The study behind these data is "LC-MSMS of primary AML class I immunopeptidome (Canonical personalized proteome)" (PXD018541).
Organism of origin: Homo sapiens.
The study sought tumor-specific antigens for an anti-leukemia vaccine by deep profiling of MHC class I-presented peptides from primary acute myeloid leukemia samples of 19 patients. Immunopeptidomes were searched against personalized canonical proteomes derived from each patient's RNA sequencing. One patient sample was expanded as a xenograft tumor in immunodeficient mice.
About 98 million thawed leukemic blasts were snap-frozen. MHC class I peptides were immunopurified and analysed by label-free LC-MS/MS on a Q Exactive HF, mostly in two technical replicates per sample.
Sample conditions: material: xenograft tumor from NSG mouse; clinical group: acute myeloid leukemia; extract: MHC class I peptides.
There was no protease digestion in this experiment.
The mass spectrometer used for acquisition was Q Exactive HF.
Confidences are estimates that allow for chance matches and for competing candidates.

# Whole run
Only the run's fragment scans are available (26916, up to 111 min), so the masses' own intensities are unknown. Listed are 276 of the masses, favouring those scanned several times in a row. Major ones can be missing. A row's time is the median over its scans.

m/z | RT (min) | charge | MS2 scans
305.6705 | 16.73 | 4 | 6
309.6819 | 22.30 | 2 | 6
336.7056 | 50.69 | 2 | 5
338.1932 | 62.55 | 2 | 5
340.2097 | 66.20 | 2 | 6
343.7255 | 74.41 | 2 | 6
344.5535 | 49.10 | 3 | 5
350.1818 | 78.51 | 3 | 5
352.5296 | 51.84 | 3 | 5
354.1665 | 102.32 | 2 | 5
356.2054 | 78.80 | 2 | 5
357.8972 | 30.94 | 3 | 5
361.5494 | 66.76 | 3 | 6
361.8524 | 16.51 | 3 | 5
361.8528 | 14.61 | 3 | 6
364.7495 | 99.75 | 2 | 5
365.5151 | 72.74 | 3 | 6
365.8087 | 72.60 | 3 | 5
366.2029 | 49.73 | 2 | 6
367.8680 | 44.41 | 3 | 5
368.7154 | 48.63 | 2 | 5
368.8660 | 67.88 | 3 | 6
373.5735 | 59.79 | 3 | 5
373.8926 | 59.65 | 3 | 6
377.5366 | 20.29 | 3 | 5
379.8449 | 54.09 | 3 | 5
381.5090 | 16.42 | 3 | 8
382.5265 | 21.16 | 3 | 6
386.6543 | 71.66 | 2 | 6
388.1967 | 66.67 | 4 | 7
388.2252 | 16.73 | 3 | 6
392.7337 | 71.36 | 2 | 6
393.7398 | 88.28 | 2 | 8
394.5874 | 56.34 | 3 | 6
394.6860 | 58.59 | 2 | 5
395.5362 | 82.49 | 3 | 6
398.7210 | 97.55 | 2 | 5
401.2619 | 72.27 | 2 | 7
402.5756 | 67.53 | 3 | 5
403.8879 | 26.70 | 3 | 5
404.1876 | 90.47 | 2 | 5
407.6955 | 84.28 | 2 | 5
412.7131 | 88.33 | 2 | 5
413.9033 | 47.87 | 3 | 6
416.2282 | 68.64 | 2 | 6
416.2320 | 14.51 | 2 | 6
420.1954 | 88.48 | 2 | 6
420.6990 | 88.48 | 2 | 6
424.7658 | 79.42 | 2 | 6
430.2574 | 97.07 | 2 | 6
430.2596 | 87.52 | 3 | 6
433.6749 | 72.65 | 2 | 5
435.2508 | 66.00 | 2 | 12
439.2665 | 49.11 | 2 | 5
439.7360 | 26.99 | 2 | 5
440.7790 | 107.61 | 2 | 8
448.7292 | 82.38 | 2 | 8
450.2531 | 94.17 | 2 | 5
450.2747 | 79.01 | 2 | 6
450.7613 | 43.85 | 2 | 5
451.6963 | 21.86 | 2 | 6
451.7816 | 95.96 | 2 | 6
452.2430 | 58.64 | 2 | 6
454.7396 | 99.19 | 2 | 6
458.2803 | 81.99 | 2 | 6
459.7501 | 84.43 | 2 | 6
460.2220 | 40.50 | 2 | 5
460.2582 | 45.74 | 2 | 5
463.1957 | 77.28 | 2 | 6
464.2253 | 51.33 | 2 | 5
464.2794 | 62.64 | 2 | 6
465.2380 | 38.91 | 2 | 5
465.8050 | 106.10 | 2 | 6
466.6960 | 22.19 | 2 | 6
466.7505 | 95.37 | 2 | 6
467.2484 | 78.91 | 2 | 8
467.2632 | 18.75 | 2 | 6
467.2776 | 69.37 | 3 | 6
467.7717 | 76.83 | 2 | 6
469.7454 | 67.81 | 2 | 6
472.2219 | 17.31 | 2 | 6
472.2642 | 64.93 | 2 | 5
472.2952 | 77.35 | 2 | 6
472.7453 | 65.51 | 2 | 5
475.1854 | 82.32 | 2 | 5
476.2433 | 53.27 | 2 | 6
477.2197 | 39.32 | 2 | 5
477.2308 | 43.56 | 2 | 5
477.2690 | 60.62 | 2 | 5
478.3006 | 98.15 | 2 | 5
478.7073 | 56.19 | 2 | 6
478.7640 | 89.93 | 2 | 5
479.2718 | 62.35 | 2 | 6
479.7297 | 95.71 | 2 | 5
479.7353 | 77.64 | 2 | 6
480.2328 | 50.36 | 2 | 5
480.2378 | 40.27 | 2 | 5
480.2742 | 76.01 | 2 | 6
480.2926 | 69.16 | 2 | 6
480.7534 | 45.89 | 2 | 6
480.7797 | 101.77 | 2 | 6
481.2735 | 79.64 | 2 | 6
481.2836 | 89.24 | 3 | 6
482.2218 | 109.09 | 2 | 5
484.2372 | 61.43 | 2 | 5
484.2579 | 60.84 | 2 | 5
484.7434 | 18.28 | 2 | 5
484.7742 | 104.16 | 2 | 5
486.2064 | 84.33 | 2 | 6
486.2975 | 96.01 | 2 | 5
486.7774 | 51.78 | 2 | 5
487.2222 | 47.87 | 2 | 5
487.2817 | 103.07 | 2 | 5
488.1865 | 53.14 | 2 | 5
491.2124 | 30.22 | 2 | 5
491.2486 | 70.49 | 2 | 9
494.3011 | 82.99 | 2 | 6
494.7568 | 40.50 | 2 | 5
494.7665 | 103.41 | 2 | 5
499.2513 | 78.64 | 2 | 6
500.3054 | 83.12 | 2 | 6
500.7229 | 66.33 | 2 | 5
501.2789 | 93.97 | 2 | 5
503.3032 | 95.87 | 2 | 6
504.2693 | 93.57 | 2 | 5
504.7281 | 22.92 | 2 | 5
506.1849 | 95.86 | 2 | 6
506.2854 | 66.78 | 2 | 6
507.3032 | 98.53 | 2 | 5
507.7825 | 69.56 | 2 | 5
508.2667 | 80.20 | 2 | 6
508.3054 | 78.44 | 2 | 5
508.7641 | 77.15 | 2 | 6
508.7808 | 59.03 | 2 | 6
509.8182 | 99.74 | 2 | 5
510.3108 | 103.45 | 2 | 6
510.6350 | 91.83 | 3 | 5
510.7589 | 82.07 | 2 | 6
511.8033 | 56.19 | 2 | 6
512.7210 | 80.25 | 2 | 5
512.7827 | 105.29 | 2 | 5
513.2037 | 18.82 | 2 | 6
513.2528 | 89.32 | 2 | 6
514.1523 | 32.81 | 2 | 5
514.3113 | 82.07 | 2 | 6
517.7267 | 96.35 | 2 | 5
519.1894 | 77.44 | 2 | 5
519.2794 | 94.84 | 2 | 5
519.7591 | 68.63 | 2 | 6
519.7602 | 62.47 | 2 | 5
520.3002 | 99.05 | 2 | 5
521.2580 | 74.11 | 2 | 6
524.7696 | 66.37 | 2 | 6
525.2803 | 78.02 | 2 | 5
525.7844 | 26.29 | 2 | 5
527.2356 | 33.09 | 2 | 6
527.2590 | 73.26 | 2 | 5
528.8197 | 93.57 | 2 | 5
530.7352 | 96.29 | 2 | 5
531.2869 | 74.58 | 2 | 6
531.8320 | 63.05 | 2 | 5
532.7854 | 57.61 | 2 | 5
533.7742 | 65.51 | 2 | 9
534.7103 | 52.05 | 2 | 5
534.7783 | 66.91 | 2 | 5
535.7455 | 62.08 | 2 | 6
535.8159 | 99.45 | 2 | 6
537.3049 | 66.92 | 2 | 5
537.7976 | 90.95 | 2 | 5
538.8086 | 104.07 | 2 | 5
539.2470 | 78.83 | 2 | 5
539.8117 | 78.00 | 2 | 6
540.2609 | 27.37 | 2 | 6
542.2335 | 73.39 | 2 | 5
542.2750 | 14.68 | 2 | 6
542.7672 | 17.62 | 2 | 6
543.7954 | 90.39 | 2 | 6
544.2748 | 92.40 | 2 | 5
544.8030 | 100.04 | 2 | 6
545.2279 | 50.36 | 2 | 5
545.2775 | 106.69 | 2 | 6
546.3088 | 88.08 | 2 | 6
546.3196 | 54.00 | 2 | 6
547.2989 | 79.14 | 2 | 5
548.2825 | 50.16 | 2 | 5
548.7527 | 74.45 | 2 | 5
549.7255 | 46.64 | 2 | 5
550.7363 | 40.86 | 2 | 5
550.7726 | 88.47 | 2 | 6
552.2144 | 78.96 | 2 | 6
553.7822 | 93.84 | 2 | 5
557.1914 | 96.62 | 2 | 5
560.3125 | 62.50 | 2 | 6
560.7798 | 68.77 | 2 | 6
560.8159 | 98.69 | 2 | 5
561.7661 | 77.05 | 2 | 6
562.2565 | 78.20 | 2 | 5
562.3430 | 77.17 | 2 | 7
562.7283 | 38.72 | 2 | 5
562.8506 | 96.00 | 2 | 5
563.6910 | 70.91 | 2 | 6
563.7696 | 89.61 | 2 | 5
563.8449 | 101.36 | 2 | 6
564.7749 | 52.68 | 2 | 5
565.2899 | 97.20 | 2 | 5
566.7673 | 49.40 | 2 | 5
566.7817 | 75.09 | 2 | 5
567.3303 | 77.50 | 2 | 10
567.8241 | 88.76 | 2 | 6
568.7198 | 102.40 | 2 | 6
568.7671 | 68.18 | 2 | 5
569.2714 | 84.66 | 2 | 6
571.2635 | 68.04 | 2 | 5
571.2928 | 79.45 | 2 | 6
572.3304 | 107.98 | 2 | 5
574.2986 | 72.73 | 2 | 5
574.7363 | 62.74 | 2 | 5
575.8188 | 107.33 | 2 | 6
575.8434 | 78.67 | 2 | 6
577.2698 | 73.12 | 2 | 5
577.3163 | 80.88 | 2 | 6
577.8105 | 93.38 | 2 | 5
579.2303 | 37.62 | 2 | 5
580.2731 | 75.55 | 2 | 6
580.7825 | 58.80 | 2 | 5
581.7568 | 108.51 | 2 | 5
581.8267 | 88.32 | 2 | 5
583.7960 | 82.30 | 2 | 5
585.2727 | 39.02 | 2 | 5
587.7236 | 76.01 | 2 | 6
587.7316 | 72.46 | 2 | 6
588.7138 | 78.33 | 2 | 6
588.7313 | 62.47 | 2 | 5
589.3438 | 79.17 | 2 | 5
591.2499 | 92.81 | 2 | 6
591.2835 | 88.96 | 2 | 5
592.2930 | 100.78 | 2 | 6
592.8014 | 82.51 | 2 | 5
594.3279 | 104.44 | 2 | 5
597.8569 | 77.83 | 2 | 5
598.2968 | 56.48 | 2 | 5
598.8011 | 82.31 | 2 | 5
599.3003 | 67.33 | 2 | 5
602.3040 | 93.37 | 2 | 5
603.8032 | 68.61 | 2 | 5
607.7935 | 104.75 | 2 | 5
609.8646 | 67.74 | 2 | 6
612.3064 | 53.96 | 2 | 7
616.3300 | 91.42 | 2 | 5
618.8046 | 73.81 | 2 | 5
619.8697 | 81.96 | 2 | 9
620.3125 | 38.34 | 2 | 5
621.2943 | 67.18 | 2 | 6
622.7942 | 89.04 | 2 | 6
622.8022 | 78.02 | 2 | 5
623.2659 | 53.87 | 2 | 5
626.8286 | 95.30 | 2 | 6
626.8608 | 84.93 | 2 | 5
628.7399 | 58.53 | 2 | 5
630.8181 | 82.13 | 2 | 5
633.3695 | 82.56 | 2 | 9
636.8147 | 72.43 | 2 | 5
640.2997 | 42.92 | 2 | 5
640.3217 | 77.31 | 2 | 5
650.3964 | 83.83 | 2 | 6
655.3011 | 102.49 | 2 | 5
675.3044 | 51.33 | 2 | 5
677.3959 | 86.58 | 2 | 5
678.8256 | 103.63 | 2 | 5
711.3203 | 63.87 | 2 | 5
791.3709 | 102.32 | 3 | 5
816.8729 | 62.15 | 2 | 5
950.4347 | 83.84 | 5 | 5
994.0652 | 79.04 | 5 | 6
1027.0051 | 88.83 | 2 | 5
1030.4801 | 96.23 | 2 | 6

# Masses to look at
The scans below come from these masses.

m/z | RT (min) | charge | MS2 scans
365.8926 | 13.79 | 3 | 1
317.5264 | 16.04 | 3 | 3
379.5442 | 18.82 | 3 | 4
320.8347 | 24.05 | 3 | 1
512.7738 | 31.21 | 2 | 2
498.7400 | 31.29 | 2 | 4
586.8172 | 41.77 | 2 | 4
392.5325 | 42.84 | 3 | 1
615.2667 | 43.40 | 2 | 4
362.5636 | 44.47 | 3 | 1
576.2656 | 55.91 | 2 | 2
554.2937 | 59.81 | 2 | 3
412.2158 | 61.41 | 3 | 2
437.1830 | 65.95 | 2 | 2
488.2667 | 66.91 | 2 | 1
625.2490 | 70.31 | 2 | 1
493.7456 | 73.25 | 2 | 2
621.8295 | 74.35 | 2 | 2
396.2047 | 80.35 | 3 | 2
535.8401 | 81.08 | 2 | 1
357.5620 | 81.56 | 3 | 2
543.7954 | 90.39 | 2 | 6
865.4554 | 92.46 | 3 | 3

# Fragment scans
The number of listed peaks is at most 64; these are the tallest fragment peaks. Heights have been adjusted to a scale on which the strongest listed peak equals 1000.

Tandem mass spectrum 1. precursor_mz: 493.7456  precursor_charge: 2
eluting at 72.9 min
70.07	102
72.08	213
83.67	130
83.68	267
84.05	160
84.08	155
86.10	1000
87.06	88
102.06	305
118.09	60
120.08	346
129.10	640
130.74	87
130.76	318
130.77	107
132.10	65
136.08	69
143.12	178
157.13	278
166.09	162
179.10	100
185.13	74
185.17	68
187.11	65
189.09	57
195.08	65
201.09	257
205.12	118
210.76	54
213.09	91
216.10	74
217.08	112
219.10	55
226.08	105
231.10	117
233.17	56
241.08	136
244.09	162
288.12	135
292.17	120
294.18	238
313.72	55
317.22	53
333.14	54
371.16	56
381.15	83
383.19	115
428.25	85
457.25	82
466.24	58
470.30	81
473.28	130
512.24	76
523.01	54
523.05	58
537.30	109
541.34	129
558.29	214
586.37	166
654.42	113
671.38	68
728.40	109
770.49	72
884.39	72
Interpreted peaks: 84.05 [imm(E-H2O)] | 84.08 [imm(K-NH3)] | 86.10 [imm(L/I)] | 102.06 [a1] | 120.08 [imm(F)] | 136.08 [imm(Y)] | 166.09 [y1] | 231.10 [a2] | 241.08 [b2-H2O] | 288.12 [a3] | 294.18 [y2] | 457.25 [y3] | 512.24 [b5-H2O] | 558.29 [y4] | 671.38 [y5] | 728.40 [y6]
ID: EEGLTYKF (prob. 0.99)

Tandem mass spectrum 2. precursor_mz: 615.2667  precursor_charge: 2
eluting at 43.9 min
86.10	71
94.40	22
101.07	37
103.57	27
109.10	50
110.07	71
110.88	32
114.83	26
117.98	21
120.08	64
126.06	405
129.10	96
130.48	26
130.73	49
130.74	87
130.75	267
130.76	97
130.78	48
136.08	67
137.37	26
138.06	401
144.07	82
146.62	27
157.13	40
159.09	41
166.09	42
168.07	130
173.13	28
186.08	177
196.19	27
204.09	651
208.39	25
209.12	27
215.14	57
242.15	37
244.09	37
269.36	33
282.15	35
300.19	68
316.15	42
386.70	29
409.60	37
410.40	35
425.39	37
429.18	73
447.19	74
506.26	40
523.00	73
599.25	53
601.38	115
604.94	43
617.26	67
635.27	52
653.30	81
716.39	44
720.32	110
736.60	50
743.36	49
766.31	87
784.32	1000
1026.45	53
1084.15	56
Interpreted peaks: nothing assigned
ID: unknown

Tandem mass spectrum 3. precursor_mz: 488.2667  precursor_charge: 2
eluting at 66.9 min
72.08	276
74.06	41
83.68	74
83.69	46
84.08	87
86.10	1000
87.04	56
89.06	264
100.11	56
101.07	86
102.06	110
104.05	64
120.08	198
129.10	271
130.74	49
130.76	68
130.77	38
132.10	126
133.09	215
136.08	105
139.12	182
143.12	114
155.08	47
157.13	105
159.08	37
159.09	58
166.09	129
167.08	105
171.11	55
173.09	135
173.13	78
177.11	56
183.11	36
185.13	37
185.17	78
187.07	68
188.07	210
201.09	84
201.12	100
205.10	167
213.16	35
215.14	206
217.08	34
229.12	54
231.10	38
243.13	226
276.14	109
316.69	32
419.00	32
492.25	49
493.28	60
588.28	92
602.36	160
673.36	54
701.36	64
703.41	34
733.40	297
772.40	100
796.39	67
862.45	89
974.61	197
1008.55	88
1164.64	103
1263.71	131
Interpreted peaks: 72.08 [imm(V)] | 74.06 [imm(T)] | 86.10 [imm(L/I)] | 102.06 [imm(E)] | 104.05 [imm(M)] | 132.10 [y1] | 171.11 [y2-H2O] | 215.14 [a2] | 243.13 [b2] | 602.36 [y6] | 733.40 [y7] | 862.45 [y8]
ID: IEMGVRTGL (prob. 0.98)

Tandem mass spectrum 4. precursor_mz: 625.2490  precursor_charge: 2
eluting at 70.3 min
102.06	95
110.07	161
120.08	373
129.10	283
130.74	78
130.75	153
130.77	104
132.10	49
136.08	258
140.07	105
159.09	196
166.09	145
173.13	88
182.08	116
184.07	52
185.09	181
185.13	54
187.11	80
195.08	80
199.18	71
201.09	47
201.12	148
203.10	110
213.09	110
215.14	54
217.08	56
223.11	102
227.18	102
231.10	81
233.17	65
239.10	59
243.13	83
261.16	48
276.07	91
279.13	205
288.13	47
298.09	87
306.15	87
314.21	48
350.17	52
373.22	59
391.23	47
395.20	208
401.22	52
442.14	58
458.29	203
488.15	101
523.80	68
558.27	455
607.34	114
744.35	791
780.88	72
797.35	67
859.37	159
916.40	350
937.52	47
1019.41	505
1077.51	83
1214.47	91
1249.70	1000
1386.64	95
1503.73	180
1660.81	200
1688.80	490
Interpreted peaks: 102.06 [a1] | 136.08 [imm(Y)] | 159.09 [imm(W)] | 182.08 [y1] | 203.10 [a2] | 213.09 [b2-H2O] | 231.10 [b2] | 239.10 [y2] | 276.07 [CGD internal] | 395.20 [y3] | 488.15 [b5-H2O] | 558.27 [y4] | 744.35 [y5] | 859.37 [y6] | 916.40 [y7] | 1019.41 [y8]
ID: ETCGDWYRGY (prob. 0.99)

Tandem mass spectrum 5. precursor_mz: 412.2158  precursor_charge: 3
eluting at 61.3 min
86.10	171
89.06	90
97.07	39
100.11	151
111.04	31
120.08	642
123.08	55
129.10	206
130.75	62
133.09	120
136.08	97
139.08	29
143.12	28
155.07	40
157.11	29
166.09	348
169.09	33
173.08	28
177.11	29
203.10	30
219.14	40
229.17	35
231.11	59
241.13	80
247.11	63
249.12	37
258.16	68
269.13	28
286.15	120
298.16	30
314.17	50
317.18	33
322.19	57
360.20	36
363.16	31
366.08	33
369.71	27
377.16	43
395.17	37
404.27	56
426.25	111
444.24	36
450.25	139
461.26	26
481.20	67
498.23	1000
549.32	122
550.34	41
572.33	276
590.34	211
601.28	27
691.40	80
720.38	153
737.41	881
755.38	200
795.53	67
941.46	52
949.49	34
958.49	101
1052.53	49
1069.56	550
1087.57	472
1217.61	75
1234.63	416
Interpreted peaks: 120.08 [imm(F)] | 166.09 [y1] | 258.16 [a2] | 269.13 [b2-NH3] | 286.15 [b2] | 360.20 [y5-H2O(2+)] | 444.24 [TRW internal] | 481.20 [b4-NH3] | 498.23 [b4] | 572.33 [TRWK internal] | 720.38 [y5-NH3] | 737.41 [y5] | 755.38 [b6] | 941.46 [b7] | 949.49 [y7] | 1052.53 [b8-NH3] | 1069.56 [b8]
ID: REPDTRWKF (prob. 0.99)

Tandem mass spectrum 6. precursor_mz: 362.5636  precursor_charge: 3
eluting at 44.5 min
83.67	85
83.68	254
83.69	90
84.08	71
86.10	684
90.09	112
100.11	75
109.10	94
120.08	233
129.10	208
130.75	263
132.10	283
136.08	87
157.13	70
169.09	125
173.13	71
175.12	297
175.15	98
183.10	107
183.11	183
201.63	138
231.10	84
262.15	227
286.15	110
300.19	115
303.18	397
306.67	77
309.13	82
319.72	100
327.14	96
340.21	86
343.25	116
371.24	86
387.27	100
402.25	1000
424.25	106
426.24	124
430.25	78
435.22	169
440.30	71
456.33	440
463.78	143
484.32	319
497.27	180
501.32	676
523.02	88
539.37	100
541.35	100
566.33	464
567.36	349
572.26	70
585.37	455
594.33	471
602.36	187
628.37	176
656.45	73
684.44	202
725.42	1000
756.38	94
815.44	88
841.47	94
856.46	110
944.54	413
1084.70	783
Interpreted peaks: 86.10 [imm(L/I)] | 175.12 [y1] | 201.63 [y3(2+)] | 286.15 [y2-NH3] | 300.19 [TVV internal] | 303.18 [y2] | 343.25 [a3] | 371.24 [b3] | 402.25 [y3] | 456.33 [a4] | 484.32 [b4] | 501.32 [y4] | 567.36 [b5-H2O] | 585.37 [b5] | 602.36 [y5] | 656.45 [a6] | 684.44 [b6]
ID: IRTITVVQR (prob. 0.99)

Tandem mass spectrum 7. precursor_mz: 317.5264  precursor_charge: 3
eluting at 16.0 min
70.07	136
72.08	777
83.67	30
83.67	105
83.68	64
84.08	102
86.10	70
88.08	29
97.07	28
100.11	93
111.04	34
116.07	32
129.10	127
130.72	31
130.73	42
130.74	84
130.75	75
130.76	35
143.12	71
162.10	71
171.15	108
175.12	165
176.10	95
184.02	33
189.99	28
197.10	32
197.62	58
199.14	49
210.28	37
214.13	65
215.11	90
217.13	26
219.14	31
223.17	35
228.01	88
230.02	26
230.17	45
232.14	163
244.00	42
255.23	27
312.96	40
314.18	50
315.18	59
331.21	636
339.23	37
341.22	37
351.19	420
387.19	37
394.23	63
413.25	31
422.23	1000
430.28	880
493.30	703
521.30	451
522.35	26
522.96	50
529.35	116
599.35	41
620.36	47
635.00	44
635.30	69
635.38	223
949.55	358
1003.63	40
Interpreted peaks: 72.08 [imm(V)] | 171.15 [VV-CO internal] | 175.12 [y1] | 176.10 [b3(2+)] | 197.10 [b2-NH3] | 199.14 [VV internal] | 214.13 [b2] | 215.11 [y2-NH3] | 232.14 [y2] | 314.18 [y3-NH3] | 331.21 [y3] | 351.19 [b3] | 394.23 [a4] | 413.25 [y4-NH3] | 422.23 [b4] | 430.28 [y4] | 493.30 [a5] | 521.30 [b5] | 529.35 [y5] | 620.36 [b6]
ID: GRHAVVVGR (prob. 0.99)

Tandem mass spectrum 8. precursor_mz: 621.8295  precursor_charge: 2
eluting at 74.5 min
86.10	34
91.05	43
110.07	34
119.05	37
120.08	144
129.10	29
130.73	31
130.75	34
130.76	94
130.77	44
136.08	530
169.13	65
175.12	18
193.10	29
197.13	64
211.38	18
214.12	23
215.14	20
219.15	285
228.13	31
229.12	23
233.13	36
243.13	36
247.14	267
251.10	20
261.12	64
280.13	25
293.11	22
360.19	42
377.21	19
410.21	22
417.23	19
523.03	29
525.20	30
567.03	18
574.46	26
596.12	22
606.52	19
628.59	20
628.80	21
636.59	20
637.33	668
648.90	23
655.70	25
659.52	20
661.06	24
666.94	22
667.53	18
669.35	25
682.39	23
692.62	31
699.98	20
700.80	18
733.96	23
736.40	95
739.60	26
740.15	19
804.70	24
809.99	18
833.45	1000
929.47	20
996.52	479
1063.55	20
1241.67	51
Interpreted peaks: 120.08 [imm(F)] | 136.08 [imm(Y)] | 169.13 [PV-CO internal] | 175.12 [y1] | 197.13 [PV internal] | 219.15 [a2] | 233.13 [YP-CO internal] | 247.14 [b2] | 261.12 [YP internal] | 360.19 [y3-NH3] | 377.21 [y3] | 410.21 [b3] | 417.23 [y7(2+)] | 637.33 [y5] | 736.40 [y6] | 833.45 [y7] | 996.52 [y8]
ID: FVYPVPYTTR (prob. 0.99)

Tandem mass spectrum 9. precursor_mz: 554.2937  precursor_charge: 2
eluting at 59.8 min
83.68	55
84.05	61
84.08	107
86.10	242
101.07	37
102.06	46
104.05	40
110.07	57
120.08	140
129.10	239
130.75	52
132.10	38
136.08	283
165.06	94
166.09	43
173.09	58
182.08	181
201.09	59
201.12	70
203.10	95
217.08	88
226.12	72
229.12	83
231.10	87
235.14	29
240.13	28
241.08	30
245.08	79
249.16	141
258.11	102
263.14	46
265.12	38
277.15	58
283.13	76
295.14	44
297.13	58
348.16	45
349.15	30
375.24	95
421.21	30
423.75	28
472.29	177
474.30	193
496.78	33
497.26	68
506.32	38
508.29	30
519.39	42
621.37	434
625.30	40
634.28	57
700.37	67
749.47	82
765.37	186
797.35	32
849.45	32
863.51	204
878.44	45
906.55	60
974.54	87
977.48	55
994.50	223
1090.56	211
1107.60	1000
Interpreted peaks: 84.05 [imm(E-H2O)] | 84.08 [imm(K-NH3)] | 86.10 [imm(L/I)] | 102.06 [imm(E)] | 120.08 [imm(F)] | 132.10 [y1] | 217.08 [a2] | 245.08 [b2] | 375.24 [y3] | 423.75 [y7-NH3(2+)] | 474.30 [y4] | 496.78 [y8(2+)] | 621.37 [y5] | 634.28 [b5] | 749.47 [y6] | 863.51 [y7] | 974.54 [y8-H2O]
ID: DENKFVSRL (prob. 0.99)

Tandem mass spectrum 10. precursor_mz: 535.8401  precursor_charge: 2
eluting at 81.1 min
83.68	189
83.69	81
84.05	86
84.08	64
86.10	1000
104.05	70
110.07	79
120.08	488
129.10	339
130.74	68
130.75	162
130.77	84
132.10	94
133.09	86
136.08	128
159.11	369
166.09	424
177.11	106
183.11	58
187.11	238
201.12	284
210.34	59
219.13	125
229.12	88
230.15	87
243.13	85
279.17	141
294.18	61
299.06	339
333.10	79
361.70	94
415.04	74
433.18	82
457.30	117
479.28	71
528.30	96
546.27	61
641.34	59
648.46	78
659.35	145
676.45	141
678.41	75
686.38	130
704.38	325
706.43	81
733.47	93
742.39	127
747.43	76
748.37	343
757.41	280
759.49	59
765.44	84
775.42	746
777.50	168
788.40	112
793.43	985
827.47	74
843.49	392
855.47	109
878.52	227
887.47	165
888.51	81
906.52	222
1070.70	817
Interpreted peaks: 84.08 [imm(K-NH3)] | 86.10 [imm(L/I)] | 120.08 [imm(F)] | 166.09 [y1] | 294.18 [y2] | 648.46 [a6] | 676.45 [b6] | 759.49 [b7-H2O] | 777.50 [b7]
ID: VRLPPITKF (prob. 0.90)
Another precursor seems to contribute: EVHRLSALF, charge 2, m/z 536.30; its peaks: 229.12 [b2] | 279.17 [y2] | 706.43 [y6] | 793.43 [b7] | 843.49 [y7] | 906.52 [b8]

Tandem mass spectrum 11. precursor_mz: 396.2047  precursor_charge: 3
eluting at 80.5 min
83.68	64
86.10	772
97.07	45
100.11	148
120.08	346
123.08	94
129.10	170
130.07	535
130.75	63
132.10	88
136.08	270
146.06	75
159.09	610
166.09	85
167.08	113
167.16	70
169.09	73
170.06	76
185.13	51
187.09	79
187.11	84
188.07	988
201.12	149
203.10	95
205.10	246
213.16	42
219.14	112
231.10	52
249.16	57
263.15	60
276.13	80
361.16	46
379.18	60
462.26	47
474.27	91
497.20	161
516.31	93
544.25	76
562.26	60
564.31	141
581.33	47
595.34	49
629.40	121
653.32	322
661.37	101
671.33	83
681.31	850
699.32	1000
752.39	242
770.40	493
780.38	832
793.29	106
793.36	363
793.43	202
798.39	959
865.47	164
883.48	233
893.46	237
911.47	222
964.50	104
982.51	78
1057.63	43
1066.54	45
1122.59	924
Interpreted peaks: 86.10 [imm(L/I)] | 120.08 [imm(F)] | 159.09 [imm(W)] | 185.13 [IA internal] | 187.09 [y1-H2O] | 205.10 [y1] | 213.16 [VI internal] | 231.10 [a2] | 276.13 [y2] | 544.25 [b4-H2O] | 562.26 [b4] | 671.33 [a5] | 681.31 [b5-H2O] | 699.32 [b5] | 770.40 [a6] | 780.38 [b6-H2O] | 798.39 [b6] | 883.48 [a7] | 893.46 [b7-H2O] | 911.47 [b7] | 964.50 [b8-H2O] | 982.51 [b8]
ID: EEFRHVIAW (prob. 0.99)

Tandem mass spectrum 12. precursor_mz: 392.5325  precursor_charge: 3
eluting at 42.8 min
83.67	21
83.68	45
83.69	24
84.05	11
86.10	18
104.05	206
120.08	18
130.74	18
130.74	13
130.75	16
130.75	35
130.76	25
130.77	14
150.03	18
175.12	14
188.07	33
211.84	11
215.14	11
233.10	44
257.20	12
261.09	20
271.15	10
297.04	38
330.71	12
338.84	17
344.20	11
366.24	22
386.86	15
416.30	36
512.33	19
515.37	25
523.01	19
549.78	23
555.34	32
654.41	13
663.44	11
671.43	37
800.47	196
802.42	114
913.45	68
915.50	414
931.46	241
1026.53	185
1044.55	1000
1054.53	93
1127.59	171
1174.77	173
Interpreted peaks: 84.05 [imm(E-H2O)] | 86.10 [imm(L/I)] | 104.05 [imm(M)] | 175.12 [y1] | 233.10 [a2] | 261.09 [b2] | 344.20 [y5(2+)] | 386.86 [prec-NH3(3+)] | 800.47 [y6] | 915.50 [y7] | 1026.53 [y8-H2O] | 1044.55 [y8]
ID: MEDIERQVR (prob. 0.98)

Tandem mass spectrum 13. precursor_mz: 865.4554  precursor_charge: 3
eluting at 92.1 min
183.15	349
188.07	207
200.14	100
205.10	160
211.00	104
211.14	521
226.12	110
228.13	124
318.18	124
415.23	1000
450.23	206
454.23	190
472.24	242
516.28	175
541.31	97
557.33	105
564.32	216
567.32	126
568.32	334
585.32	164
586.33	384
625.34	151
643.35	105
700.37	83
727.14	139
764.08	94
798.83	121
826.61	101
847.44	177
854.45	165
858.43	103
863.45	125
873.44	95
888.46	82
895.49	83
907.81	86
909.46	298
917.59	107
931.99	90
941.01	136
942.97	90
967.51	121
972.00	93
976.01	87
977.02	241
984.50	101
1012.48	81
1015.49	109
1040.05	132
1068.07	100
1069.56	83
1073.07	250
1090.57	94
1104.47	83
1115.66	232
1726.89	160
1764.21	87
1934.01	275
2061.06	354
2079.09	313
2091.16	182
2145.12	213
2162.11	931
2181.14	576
Interpreted peaks: 200.14 [a2] | 205.10 [y1] | 228.13 [b2] | 318.18 [y2] | 415.23 [y3] | 516.28 [y4] | 931.99 [b18-NH3(2+)] | 967.51 [b19-NH3(2+)] | 976.01 [b19(2+)] | 1040.05 [b20(2+)] | 1090.57 [b21(2+)] | 1934.01 [b19-NH3] | 2061.06 [b20-H2O] | 2079.09 [b20] | 2162.11 [b21-H2O]
ID: QVGGLPKKSVPQPEFSEAAQTPLW (prob. 0.90)

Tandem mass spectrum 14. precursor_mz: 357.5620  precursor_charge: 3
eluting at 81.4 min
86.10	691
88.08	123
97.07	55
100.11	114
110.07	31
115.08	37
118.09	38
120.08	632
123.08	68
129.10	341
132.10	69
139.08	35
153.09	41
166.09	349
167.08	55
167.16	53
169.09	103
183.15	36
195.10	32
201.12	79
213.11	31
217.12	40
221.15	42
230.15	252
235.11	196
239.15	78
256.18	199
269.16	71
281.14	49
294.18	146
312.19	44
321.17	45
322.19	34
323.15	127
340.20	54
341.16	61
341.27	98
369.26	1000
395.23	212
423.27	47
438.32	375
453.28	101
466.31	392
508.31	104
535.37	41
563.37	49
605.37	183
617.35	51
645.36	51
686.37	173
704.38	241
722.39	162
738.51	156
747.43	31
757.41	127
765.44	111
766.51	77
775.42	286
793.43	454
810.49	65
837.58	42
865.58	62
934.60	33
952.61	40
Interpreted peaks: 86.10 [imm(L/I)] | 120.08 [imm(F)] | 166.09 [y1] | 230.15 [TK internal] | 239.15 [b2-NH3] | 256.18 [b2] | 294.18 [y2] | 312.19 [PIT internal] | 341.27 [a3] | 369.26 [b3] | 395.23 [y3] | 438.32 [a4] | 466.31 [b4] | 508.31 [y4] | 535.37 [a5] | 563.37 [b5] | 605.37 [y5]
ID: VRLPPITKF (prob. 0.99)

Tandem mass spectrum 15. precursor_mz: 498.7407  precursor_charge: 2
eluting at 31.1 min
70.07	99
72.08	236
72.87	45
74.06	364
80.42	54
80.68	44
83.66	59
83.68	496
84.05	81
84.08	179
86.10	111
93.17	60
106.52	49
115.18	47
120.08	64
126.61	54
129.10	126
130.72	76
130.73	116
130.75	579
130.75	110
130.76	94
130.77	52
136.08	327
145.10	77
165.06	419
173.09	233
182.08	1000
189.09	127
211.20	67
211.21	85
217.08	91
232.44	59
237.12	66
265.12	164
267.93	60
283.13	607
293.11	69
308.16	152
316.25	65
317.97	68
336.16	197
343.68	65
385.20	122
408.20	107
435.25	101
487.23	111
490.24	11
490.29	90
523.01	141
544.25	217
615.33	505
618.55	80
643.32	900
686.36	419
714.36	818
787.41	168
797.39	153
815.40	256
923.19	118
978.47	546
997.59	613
Interpreted peaks: 72.08 [imm(V)] | 74.06 [imm(T)] | 84.05 [imm(E-H2O)] | 136.08 [imm(Y)] | 145.10 [AT-CO internal] | 173.09 [AT internal] | 182.08 [y1] | 265.12 [y2-H2O] | 283.13 [y2] | 336.16 [y3-H2O] | 408.20 [b8(2+)] | 487.23 [b4] | 544.25 [b5] | 615.33 [a6] | 643.32 [b6] | 686.36 [a7] | 714.36 [b7] | 787.41 [a8] | 797.39 [b8-H2O] | 815.40 [b8]
ID: SRNEGVATY (prob. 0.99)

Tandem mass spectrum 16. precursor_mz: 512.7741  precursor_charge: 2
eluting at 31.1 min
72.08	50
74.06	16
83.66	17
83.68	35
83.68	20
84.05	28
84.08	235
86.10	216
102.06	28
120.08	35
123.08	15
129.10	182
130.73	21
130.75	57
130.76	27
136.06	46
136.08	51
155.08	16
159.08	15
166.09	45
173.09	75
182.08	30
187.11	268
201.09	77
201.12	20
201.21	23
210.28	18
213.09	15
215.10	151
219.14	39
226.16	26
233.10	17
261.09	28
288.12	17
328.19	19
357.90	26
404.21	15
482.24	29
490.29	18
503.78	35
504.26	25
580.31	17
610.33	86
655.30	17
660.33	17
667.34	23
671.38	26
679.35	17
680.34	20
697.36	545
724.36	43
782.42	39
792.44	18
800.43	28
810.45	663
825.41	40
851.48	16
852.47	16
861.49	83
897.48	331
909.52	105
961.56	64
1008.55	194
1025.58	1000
Interpreted peaks: 72.08 [imm(V)] | 84.08 [imm(K-NH3)] | 86.10 [imm(L/I)] | 136.08 [imm(Y)] | 182.08 [y1] | 187.11 [a2] | 201.12 [IS internal] | 215.10 [b2] | 328.19 [b3] | 482.24 [y4] | 504.26 [prec-NH3(2+)] | 610.33 [y5] | 679.35 [y6-H2O] | 680.34 [y6-NH3] | 697.36 [y6] | 792.44 [y7-H2O] | 810.45 [y7] | 909.52 [y8]
ID: DVISKRSGY (prob. 0.99)

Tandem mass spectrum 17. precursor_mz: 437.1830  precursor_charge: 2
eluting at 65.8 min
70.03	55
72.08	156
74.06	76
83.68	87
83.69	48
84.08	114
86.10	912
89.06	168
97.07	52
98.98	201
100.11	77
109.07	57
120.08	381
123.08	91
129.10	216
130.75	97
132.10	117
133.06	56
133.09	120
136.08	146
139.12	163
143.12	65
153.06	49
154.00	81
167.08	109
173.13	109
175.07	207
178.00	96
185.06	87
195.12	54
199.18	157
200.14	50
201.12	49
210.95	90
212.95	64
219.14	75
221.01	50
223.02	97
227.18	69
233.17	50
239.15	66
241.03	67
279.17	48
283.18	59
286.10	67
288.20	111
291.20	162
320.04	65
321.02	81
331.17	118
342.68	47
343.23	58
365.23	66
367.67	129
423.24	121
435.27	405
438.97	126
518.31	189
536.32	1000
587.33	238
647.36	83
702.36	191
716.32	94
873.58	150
Interpreted peaks: nothing assigned
ID: unidentified

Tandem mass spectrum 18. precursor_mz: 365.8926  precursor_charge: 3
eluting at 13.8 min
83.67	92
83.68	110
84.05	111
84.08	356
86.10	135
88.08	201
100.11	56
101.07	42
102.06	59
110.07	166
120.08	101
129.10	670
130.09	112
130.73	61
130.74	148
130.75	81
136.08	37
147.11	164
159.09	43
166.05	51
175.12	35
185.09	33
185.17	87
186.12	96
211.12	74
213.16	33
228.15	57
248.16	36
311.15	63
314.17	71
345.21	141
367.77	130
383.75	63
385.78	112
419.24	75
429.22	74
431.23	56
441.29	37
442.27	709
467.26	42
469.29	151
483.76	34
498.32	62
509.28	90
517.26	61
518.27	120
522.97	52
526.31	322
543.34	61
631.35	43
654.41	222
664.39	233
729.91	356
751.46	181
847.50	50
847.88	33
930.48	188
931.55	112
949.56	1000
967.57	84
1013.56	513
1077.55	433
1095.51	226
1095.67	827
Interpreted peaks: 84.05 [imm(Q-NH3)] | 84.08 [imm(K-NH3)] | 86.10 [imm(L/I)] | 101.07 [imm(Q)] | 129.10 [y1-H2O] | 130.09 [y1-NH3] | 147.11 [y1] | 211.12 [b2-NH3] | 228.15 [b2] | 248.16 [y2] | 345.21 [y3] | 441.29 [a4] | 442.27 [y4] | 469.29 [b4] | 498.32 [a5] | 509.28 [b5-NH3] | 526.31 [b5] | 654.41 [b6] | 751.46 [b7] | 931.55 [b9-H2O] | 949.56 [b9] | 1095.67 [prec]
ID: ARLQGKPPTK (prob. 0.99)

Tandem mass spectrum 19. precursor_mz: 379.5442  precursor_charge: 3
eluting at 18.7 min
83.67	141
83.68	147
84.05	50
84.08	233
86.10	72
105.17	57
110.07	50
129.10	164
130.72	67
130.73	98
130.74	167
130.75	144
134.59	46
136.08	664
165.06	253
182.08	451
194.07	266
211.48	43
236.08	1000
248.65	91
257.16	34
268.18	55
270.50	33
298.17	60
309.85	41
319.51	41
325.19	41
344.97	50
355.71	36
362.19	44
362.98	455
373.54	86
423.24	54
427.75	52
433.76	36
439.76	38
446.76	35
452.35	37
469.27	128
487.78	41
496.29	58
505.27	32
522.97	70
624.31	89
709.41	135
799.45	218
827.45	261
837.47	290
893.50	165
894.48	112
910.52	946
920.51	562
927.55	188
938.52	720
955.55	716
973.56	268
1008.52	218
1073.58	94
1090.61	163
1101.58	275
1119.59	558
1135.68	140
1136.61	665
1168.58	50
Interpreted peaks: 84.05 [imm(Q-NH3)] | 84.08 [imm(K-NH3)] | 86.10 [imm(L/I)] | 134.59 [b2-NH3(2+)] | 136.08 [imm(Y)] | 182.08 [y1] | 248.65 [b4-NH3(2+)] | 257.16 [b4(2+)] | 268.18 [b2-NH3] | 373.54 [prec-H2O(3+)] | 427.75 [b7(2+)] | 469.27 [b8-H2O(2+)] | 496.29 [b4-NH3] | 624.31 [y5] | 709.41 [b6-NH3] | 837.47 [b7-NH3] | 927.55 [a8] | 938.52 [b8-NH3] | 955.55 [b8] | 1008.52 [y8] | 1136.61 [prec]
ID: KRLDGRQTY (prob. 0.99)

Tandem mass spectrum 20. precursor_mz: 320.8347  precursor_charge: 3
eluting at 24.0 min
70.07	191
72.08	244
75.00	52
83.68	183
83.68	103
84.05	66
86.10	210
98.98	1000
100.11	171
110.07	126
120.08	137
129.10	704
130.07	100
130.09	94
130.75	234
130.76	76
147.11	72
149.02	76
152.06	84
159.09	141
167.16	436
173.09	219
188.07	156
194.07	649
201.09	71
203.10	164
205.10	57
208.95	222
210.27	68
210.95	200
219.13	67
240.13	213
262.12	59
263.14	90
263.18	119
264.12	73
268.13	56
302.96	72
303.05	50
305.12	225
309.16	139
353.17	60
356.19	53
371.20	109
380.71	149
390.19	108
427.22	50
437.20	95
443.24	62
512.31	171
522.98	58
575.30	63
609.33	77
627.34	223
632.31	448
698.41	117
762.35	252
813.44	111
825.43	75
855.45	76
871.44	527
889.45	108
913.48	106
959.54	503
Interpreted peaks: 84.05 [imm(E-H2O)] | 159.09 [imm(W)] | 173.09 [a2] | 201.09 [b2] | 205.10 [y1] | 262.12 [y2] | 380.71 [y8(2+)] | 443.24 [y4-H2O] | 575.30 [y6] | 632.31 [y7] | 871.44 [y9-H2O] | 889.45 [y9]
ID: AEKGGGKAGW (prob. 0.99)

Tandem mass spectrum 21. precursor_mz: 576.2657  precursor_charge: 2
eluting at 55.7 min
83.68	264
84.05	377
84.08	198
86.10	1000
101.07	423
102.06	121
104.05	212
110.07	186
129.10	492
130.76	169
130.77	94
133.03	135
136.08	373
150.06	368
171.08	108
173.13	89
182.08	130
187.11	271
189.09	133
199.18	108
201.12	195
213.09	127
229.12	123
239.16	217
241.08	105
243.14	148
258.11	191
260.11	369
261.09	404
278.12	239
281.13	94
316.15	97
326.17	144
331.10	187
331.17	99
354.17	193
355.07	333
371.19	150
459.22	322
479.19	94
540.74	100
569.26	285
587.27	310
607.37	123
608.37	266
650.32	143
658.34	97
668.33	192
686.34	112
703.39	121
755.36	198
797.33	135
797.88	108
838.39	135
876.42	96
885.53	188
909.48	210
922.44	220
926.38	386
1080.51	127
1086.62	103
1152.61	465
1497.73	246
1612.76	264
Interpreted peaks: 84.05 [imm(E-H2O)] | 86.10 [imm(L/I)] | 101.07 [a1] | 102.06 [imm(E)] | 104.05 [imm(M)] | 150.06 [y1] | 241.08 [b2-NH3] | 258.11 [b2] | 260.11 [y2-H2O] | 261.09 [y2-NH3] | 278.12 [y2] | 316.15 [ESV internal] | 354.17 [b3-NH3] | 371.19 [b3] | 569.26 [b5-H2O] | 587.27 [b5] | 658.34 [a6] | 668.33 [b6-H2O] | 686.34 [b6] | 755.36 [b7-H2O] | 876.42 [y8-H2O]
ID: QEIESVSTQM (prob. 0.99)

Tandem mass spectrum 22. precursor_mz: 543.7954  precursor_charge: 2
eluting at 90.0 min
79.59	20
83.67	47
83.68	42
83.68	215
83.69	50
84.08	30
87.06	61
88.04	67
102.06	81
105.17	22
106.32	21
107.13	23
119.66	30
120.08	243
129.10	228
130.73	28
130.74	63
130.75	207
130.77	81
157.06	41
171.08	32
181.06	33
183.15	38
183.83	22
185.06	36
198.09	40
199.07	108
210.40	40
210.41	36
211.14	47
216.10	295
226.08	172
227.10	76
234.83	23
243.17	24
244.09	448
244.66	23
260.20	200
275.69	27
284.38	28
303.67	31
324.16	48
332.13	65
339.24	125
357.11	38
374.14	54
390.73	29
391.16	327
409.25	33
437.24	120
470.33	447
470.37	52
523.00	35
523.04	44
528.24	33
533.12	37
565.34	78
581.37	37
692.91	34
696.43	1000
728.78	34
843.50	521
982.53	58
Interpreted peaks: 84.08 [imm(K-NH3)] | 87.06 [a1] | 102.06 [imm(E)] | 120.08 [imm(F)] | 183.15 [PI-CO internal] | 211.14 [PI internal] | 216.10 [a2] | 226.08 [b2-H2O] | 227.10 [PE internal] | 243.17 [y2-NH3] | 244.09 [b2] | 260.20 [y2] | 324.16 [PEP internal] | 339.24 [PIK internal] | 374.14 [b3-NH3] | 391.16 [b3] | 437.24 [PEPI internal] | 470.33 [y4] | 565.34 [PEPIK internal] | 581.37 [y5-H2O] | 696.43 [y6] | 843.50 [y7]
ID: NEFPEPIKL (prob. 0.99)

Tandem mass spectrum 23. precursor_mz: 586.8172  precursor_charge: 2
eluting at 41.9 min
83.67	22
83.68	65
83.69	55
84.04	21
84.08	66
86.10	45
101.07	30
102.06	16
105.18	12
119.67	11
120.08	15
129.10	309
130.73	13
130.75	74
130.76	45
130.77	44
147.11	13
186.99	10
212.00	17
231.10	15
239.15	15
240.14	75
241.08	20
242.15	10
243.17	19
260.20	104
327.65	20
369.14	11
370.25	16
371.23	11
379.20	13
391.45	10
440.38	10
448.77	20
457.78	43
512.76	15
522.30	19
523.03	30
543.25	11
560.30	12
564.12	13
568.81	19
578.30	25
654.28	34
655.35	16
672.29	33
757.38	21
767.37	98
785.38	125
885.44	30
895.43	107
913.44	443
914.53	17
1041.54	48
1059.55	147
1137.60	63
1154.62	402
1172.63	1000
Interpreted peaks: 84.04 [imm(E-H2O)] | 84.08 [imm(K-NH3)] | 86.10 [imm(L/I)] | 101.07 [imm(Q)] | 102.06 [a1] | 231.10 [a2] | 241.08 [b2-H2O] | 243.17 [y2-NH3] | 260.20 [y2] | 327.65 [b5-H2O(2+)] | 369.14 [b3-H2O] | 370.25 [y3-H2O] | 371.23 [y3-NH3] | 448.77 [y7-H2O(2+)] | 457.78 [y7(2+)] | 512.76 [b8-NH3(2+)] | 522.30 [y8(2+)] | 543.25 [b4] | 578.30 [prec-NH3(2+)] | 654.28 [b5-H2O] | 672.29 [b5] | 757.38 [a6] | 767.37 [b6-H2O] | 785.38 [b6] | 885.44 [a7] | 895.43 [b7-H2O] | 913.44 [b7] | 914.53 [y7] | 1041.54 [b8] | 1172.63 [prec]
ID: EEQRELQKL (prob. 0.99)

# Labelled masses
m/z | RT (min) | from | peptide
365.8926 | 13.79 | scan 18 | ARLQGKPPTK
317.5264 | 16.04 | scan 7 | GRHAVVVGR
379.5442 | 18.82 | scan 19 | KRLDGRQTY
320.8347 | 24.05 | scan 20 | AEKGGGKAGW
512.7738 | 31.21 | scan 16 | DVISKRSGY
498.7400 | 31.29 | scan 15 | SRNEGVATY
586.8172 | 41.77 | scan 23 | EEQRELQKL
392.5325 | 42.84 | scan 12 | MEDIERQVR
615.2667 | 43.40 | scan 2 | unknown
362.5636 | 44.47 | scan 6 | IRTITVVQR
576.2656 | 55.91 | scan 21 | QEIESVSTQM
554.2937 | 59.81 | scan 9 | DENKFVSRL
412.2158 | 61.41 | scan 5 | REPDTRWKF
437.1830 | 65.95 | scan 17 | unknown
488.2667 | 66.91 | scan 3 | IEMGVRTGL
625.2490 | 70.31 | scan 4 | ETCGDWYRGY
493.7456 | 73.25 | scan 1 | EEGLTYKF
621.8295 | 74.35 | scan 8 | FVYPVPYTTR
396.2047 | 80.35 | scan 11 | EEFRHVIAW
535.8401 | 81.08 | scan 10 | VRLPPITKF
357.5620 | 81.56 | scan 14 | VRLPPITKF
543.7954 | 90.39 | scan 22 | NEFPEPIKL
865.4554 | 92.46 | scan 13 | QVGGLPKKSVPQPEFSEAAQTPLW